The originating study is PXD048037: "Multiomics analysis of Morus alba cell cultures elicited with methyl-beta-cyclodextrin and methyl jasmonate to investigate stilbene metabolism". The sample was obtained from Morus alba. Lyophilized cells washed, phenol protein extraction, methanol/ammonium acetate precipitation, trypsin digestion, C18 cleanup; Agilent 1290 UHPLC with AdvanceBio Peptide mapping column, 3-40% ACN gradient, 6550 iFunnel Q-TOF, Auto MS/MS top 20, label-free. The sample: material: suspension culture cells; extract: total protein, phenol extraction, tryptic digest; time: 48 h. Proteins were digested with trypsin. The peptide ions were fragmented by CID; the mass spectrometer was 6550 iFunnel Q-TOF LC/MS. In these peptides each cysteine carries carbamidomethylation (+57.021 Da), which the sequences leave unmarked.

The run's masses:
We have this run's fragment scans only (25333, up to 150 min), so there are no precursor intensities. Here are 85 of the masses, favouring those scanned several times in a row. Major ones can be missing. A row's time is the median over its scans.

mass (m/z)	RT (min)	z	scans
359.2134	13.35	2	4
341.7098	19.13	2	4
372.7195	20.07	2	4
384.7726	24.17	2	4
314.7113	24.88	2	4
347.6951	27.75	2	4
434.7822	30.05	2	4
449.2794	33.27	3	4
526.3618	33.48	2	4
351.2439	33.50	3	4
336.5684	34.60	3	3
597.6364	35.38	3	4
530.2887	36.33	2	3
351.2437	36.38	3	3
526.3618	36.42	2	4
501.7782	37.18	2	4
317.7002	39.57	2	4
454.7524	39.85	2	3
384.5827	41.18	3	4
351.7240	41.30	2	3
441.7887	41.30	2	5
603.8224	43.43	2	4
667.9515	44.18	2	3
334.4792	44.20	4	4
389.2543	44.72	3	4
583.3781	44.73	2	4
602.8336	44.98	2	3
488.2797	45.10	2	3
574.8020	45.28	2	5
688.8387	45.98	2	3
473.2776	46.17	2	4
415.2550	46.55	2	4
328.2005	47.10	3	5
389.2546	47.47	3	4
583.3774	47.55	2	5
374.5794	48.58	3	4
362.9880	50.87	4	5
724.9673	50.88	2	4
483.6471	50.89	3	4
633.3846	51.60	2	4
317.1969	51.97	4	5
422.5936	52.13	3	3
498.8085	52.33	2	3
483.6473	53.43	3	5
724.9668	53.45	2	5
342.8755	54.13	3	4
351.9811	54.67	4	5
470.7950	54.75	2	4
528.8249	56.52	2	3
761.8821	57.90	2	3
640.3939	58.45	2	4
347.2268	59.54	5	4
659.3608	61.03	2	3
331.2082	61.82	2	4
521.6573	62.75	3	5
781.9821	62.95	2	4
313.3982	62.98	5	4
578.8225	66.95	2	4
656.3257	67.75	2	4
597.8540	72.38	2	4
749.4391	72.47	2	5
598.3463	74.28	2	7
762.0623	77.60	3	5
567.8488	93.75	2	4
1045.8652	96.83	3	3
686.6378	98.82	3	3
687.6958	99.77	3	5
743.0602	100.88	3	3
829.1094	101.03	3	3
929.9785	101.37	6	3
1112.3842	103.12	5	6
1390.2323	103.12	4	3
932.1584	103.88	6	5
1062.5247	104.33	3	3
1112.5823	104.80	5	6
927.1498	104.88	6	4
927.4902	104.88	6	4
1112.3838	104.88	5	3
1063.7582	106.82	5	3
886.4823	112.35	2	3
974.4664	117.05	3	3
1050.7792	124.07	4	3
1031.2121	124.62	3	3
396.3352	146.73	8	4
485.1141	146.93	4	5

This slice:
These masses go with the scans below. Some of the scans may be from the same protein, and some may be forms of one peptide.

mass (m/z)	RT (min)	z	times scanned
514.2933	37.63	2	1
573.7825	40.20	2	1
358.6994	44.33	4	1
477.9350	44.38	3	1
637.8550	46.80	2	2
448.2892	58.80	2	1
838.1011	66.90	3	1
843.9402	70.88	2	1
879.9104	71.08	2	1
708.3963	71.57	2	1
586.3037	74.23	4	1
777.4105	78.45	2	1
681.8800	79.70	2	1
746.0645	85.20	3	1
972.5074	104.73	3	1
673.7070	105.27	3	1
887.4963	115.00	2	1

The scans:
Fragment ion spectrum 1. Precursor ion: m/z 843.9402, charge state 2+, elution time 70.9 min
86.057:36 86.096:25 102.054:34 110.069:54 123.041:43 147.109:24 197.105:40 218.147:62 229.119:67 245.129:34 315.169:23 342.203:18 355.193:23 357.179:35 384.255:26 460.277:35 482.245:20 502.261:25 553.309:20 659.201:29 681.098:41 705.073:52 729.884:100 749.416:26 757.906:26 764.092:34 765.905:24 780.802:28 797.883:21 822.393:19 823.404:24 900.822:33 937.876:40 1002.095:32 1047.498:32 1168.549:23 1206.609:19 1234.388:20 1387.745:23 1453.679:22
Marked peaks: y2 at 218.147 | y4 at 460.277 | y7 at 823.404 | y9 at 1047.498 | y13 at 1387.745 | y14 2+ at 729.884 | b2 at 229.119 | b4 at 357.179 | imm. L/I at 86.096 | imm. E at 102.054 | imm. H at 110.069
Sequence: LDAGGILSHSFELEAK (90%)

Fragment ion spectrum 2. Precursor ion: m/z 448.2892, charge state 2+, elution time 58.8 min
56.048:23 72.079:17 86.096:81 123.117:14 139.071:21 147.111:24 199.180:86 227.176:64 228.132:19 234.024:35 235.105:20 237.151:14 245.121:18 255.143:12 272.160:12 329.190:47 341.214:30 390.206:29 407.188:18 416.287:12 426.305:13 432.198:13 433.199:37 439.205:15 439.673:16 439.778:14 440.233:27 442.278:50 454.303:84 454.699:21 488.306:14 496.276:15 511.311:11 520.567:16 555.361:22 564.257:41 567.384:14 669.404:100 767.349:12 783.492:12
Marked peaks: y3 at 329.190 | y4 at 442.278 | y5 at 555.361 | y6 at 669.404 | b2 at 227.176 | b3 at 341.214 | b4 at 454.303 | b5 at 567.384 | y2-NH3 at 255.143 | a2 at 199.180 | a4 at 426.305 | p-NH3 2+ at 439.778 | internal-LN at 228.132 | imm. L/I at 86.096
Sequence: LLNILGPR (95%)

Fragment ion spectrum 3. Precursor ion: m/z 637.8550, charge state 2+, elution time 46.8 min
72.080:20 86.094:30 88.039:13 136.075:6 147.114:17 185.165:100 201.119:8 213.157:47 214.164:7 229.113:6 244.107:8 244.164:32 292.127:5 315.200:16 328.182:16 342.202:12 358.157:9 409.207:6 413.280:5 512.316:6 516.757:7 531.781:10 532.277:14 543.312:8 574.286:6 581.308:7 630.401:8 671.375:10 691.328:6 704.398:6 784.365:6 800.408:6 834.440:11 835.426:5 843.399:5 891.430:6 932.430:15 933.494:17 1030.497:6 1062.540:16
Marked peaks: y1 at 147.114 | y2 at 244.164 | y3 at 315.200 | y5 at 543.312 | y6 at 671.375 | y7 at 834.440 | y8 at 933.494 | y9 at 1062.540 | y9 2+ at 531.781 | y10 2+ at 581.308 | b2 at 213.157 | b3 at 342.202 | y7-NH3 2+ at 409.207 | a2 at 185.165 | internal-YQ at 292.127 | imm. V at 72.080 | imm. L/I at 86.094 | imm. Y at 136.075
Sequence: LVEVYQEVAPK (99%)

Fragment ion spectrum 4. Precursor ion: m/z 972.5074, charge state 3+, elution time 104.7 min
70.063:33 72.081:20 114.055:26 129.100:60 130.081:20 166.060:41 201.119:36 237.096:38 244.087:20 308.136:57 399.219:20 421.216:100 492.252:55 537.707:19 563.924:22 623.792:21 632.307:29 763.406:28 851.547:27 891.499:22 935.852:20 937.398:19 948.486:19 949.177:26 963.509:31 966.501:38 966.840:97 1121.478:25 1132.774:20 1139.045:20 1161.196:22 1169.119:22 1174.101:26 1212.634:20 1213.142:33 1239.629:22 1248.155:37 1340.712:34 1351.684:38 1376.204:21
Marked peaks: y11 at 1351.684 | y15 2+ at 948.486 | y20 2+ at 1169.119 | y21 2+ at 1212.634 | y22 2+ at 1248.155 | b1 at 166.060 | b2 at 237.096 | b3 at 308.136 | b4 at 421.216 | b5 at 492.252 | b8 at 763.406 | y22-NH3 2+ at 1239.629 | b7-H2O at 632.307 | p-H2O 3+ at 966.501 | p-NH3 3+ at 966.840 | imm. P at 70.063 | y21 2+ isotope at 1213.142
Sequence: [Formyl]-HAALASALGSLTWEKPLYSEFQQLAR (40%)

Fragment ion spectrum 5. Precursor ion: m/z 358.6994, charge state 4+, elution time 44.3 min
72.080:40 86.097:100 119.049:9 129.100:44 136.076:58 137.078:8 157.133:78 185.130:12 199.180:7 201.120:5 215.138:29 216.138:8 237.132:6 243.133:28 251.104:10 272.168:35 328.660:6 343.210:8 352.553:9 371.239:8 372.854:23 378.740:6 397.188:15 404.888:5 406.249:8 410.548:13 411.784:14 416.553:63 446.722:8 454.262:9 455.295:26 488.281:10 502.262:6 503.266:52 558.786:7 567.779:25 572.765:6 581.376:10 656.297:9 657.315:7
Marked peaks: y6 2+ at 328.660 | y7 2+ at 397.188 | y8 2+ at 446.722 | y9 2+ at 503.266 | y10 2+ at 567.779 | y11 3+ at 416.553 | b2 at 185.130 | y10-H2O 2+ at 558.786 | a2 at 157.133 | internal-LE-CO at 215.138 | internal-VH at 237.132 | internal-LE at 243.133 | imm. V at 72.080 | imm. L/I at 86.097
Sequence: AILELVHSAEHGR (99%)

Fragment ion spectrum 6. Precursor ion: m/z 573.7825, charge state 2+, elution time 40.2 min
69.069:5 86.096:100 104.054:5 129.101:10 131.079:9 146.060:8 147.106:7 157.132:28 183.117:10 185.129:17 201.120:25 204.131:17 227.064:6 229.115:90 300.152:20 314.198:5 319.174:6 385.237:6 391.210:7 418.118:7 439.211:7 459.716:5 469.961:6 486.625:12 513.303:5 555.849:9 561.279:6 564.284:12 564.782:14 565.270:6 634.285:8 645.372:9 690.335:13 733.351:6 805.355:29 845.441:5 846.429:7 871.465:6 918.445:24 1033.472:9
Marked peaks: y2 at 204.131 | y5 at 561.279 | y6 at 690.335 | y7 at 805.355 | y8 at 918.445 | y8 2+ at 459.716 | y9 at 1033.472 | b2 at 229.115 | y1-H2O at 129.101 | b4-H2O at 439.211 | a2 at 201.120 | p-H2O 2+ at 564.782 | p-NH3 2+ at 565.270 | imm. L/I at 86.096
Sequence: IDIDEEDLGK (99%)

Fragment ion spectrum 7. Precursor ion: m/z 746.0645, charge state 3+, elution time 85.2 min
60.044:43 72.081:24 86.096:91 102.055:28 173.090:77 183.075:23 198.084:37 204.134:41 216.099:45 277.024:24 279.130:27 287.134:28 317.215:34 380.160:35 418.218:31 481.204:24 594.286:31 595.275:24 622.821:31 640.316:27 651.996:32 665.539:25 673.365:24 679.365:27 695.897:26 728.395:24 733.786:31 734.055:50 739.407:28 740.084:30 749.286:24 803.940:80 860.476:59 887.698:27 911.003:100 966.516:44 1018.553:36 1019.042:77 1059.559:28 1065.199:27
Marked peaks: y2 at 204.134 | y3 at 317.215 | y13 2+ at 695.897 | y14 2+ at 739.407 | y15 2+ at 803.940 | y16 2+ at 860.476 | y17 2+ at 911.003 | y19 2+ at 1018.553 | y19 3+ at 679.365 | y18-NH3 2+ at 966.516 | b2-H2O at 183.075 | a1 at 102.055 | a2 at 173.090 | internal-SQ at 216.099 | internal-ASQ at 287.134 | imm. S at 60.044 | imm. V at 72.081 | imm. L/I at 86.096
Sequence: EASQTLESLLVSGDKDFVIGK (90%)

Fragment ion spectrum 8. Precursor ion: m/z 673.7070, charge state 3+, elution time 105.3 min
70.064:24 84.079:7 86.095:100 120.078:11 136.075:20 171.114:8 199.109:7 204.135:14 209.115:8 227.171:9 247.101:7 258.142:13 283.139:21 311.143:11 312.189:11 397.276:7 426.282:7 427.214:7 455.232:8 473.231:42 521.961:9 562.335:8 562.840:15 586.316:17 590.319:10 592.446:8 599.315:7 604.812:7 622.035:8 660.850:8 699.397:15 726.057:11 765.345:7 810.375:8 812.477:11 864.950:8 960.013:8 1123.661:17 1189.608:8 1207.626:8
Marked peaks: none
Sequence: no peptide assigned

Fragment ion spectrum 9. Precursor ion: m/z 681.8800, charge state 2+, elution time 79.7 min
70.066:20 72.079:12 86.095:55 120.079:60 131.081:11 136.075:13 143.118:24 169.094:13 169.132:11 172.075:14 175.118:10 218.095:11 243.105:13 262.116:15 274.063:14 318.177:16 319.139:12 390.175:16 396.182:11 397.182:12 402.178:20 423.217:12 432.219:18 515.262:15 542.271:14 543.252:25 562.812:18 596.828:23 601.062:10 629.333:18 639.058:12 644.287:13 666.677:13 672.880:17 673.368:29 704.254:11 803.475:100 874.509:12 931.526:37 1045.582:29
Marked peaks: y1 at 175.118 | y7 at 803.475 | y8 at 874.509 | y9 at 931.526 | y10 at 1045.582 | y11 2+ at 596.828 | b3 at 318.177 | b4 at 432.219 | b6-H2O at 542.271 | b6-NH3 at 543.252 | a2 at 143.118 | p-H2O 2+ at 672.880 | p-NH3 2+ at 673.368 | internal-AP at 169.094 | internal-NGA at 243.105 | internal-FN at 262.116 | internal-FNG at 319.139 | internal-FNGA at 390.175 | imm. P at 70.066 | imm. V at 72.079 | imm. L/I at 86.095 | imm. F at 120.079
Sequence: GLFNGAPAVITFR (99%)

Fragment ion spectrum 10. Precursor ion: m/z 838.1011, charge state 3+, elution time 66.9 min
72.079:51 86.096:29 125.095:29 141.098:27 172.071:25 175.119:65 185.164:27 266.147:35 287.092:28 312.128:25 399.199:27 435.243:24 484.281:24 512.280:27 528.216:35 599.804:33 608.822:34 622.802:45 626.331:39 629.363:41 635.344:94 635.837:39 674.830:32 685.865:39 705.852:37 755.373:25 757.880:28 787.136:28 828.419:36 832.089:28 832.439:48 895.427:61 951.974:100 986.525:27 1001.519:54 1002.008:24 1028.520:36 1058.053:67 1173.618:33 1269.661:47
Marked peaks: y1 at 175.119 | y6 at 629.363 | y9 at 986.525 | y12 at 1269.661 | y12 2+ at 635.344 | y13 2+ at 685.865 | b9 at 1028.520 | b15 2+ at 828.419 | y12-H2O 2+ at 626.331 | b14-NH3 2+ at 755.373 | a2 at 185.164 | p-H2O 3+ at 832.089 | internal-SSH at 312.128 | imm. V at 72.079 | imm. L/I at 86.096
Sequence: VIVSSHNYQNTPSVEDLGNLVAR (90%)

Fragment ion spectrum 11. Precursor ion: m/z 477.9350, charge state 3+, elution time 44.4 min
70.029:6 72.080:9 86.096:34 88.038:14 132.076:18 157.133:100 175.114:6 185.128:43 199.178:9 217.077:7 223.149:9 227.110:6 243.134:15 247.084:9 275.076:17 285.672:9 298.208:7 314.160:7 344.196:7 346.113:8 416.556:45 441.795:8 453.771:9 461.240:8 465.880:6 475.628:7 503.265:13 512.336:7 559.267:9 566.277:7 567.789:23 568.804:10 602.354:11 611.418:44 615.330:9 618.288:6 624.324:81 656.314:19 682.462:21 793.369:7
The same neutral mass as scan 5, at another charge and at about the same time. Recurring here: scan 5's b2, y9 2+, y10 2+ and y11 3+.
Marked peaks: y6 at 656.314 | y7 at 793.369 | y9 2+ at 503.265 | y10 2+ at 567.789 | y11 2+ at 624.324 | y11 3+ at 416.556 | b2 at 185.128 | b3 at 298.208 | y10-NH3 2+ at 559.267 | y11-H2O 2+ at 615.330 | a2 at 157.133 | internal-LE at 243.134 | imm. V at 72.080 | imm. L/I at 86.096
Sequence: AILELVHSAEHGR (90%)

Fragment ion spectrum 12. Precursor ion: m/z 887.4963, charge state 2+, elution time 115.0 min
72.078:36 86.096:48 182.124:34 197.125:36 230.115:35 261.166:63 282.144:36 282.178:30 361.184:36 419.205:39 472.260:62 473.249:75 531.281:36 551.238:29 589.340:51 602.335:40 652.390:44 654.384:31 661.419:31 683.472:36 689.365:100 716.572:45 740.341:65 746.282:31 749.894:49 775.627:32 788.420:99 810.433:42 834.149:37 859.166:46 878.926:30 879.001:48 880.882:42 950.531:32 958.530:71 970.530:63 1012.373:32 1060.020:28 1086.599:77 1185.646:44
Marked peaks: y3 at 361.184 | y5 at 531.281 | y6 at 602.335 | y7 at 689.365 | y8 at 788.420 | y10 at 958.530 | y11 at 1086.599 | y12 at 1185.646 | b5 at 589.340 | b4-H2O at 472.260 | b4-NH3 at 473.249 | p-NH3 2+ at 879.001 | internal-TQ at 230.115 | imm. V at 72.078 | imm. L/I at 86.096
Sequence: FLTQVVQAVVSAIGADR (98%)

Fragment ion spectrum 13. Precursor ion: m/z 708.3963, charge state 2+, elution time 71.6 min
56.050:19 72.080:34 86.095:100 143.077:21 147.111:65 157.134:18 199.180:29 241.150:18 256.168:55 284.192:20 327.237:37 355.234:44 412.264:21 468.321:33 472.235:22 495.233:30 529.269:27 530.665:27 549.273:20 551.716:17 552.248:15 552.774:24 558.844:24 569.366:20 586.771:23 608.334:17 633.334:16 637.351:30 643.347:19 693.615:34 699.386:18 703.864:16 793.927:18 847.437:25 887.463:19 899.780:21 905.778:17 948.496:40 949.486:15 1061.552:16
Marked peaks: y1 at 147.111 | y5 at 549.273 | y8 at 847.437 | y9 at 948.496 | y10 at 1061.552 | y12 2+ at 637.351 | b3 at 256.168 | b4 at 355.234 | b5 at 468.321 | b6 at 569.366 | a4 at 327.237 | p-H2O 2+ at 699.386 | imm. V at 72.080 | imm. L/I at 86.095
Sequence: AALVLTGQLGDVMK (90%)

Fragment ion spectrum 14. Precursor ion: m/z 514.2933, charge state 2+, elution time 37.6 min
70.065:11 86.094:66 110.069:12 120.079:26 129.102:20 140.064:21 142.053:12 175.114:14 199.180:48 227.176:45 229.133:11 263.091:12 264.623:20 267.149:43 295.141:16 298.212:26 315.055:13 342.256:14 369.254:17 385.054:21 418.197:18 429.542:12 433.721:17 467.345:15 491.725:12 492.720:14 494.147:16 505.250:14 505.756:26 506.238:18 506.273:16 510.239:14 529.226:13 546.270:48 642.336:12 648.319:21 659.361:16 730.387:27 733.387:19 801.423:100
Marked peaks: y3 at 418.197 | y4 at 546.270 | y6 at 730.387 | y7 at 801.423 | b2 at 227.176 | b3 at 298.212 | b4 at 369.254 | a2 at 199.180 | imm. L/I at 86.094
Sequence: LLAALQENR (90%)

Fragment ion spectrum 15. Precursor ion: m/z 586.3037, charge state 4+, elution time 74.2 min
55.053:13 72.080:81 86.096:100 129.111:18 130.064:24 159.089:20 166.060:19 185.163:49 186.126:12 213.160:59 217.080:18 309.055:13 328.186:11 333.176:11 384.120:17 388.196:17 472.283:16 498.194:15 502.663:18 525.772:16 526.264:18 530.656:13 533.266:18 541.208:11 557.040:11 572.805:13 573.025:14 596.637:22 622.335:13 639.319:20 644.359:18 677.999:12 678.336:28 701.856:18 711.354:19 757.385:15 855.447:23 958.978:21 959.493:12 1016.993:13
Marked peaks: y7 at 855.447 | y17 3+ at 639.319 | b2 at 213.160 | b7 at 757.385 | a2 at 185.163 | internal-LVD at 328.186 | imm. V at 72.080 | imm. L/I at 86.096
Sequence: VLVDESNLADFVGKPVFHAER (45%)

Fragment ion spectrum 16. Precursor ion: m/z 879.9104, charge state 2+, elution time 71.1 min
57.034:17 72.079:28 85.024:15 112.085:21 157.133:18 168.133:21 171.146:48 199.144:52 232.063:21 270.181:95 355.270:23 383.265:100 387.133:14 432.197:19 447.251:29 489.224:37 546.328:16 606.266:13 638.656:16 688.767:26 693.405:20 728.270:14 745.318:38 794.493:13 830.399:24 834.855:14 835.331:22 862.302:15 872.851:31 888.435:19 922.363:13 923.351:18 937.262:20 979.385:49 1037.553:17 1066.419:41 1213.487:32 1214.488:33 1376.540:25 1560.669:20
Marked peaks: y3 at 432.197 | y4 at 489.224 | y6 at 835.331 | y7 at 922.363 | y8 at 979.385 | y9 at 1066.419 | y10 at 1213.487 | y11 at 1376.540 | y12 2+ at 745.318 | y13 at 1560.669 | b2 at 199.144 | b3 at 270.181 | b4 at 383.265 | b5 at 546.328 | a2 at 171.146 | a4 at 355.270 | imm. V at 72.079 | y10 isotope at 1214.488
Sequence: VVAIYFSGSWCGPCR (99%)

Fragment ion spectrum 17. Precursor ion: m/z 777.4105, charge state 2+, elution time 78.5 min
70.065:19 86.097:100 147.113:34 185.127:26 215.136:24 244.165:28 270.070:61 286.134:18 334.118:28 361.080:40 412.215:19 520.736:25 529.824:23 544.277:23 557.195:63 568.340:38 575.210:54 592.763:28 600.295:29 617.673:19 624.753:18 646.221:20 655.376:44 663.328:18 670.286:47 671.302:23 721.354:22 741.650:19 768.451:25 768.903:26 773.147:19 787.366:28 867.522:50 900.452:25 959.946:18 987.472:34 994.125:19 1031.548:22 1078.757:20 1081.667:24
Marked peaks: none
Sequence: no peptide assigned

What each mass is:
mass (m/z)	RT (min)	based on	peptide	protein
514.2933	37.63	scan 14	LLAALQENR	Lon protease homolog, mitochondrial (W9SNF1)
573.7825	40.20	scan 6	IDIDEEDLGK	Thioredoxin O1 (W9R4T1)
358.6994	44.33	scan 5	AILELVHSAEHGR	2-oxoadipate dioxygenase/decarboxylase (W9R1L8)
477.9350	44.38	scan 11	AILELVHSAEHGR	2-oxoadipate dioxygenase/decarboxylase (W9R1L8)
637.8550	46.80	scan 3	LVEVYQEVAPK	protein-disulfide reductase (W9S1Q2)
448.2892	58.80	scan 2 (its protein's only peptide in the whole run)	LLNILGPR	ADP,ATP carrier protein (W9RIT4) (rests on one peptide)
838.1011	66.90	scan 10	VIVSSHNYQNTPSVEDLGNLVAR	Bifunctional 3-dehydroquinate dehydratase/shikimate dehydrogenase (W9RA22)
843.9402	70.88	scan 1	LDAGGILSHSFELEAK	Translocon-associated protein subunit beta (W9R8U7)
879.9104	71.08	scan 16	VVAIYFSGSWCGPCR	protein-disulfide reductase (W9S1Q2)
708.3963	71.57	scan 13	AALVLTGQLGDVMK	Lon protease homolog, mitochondrial (W9SNF1)
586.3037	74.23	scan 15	VLVDESNLADFVGKPVFHAER (only a guess)	Lon protease homolog, mitochondrial (W9SNF1), if the peptide is right
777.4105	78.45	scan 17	unknown	-
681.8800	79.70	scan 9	GLFNGAPAVITFR	Translocon-associated protein subunit beta (W9R8U7)
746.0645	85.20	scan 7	EASQTLESLLVSGDKDFVIGK	protein-disulfide reductase (W9S1Q2)
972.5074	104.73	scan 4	[Formyl]-HAALASALGSLTWEKPLYSEFQQLAR (only a guess)	2-oxoadipate dioxygenase/decarboxylase (W9R1L8), if the peptide is right
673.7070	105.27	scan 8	unknown	-
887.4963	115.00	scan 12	FLTQVVQAVVSAIGADR	12-oxophytodienoate reductase 3 (W9R693)

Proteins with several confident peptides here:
- Scans 1 and 9: 2 peptides of Translocon-associated protein subunit beta (L484_008714, W9R8U7, Morus notabilis). These scans cover residues 93-108 and 111-123 of its 194 residues.
- Scans 3, 7 and 16: 3 peptides of protein-disulfide reductase (L484_027762, W9S1Q2, Morus notabilis). These scans cover residues 42-56, 62-72 and 328-348 of its 568 residues.
- Scans 13 and 14: 2 peptides of Lon protease homolog, mitochondrial (L484_005699, W9SNF1, Morus notabilis). These scans cover residues 128-136 and 796-809 of its 980 residues. Scan 15 may belong here too.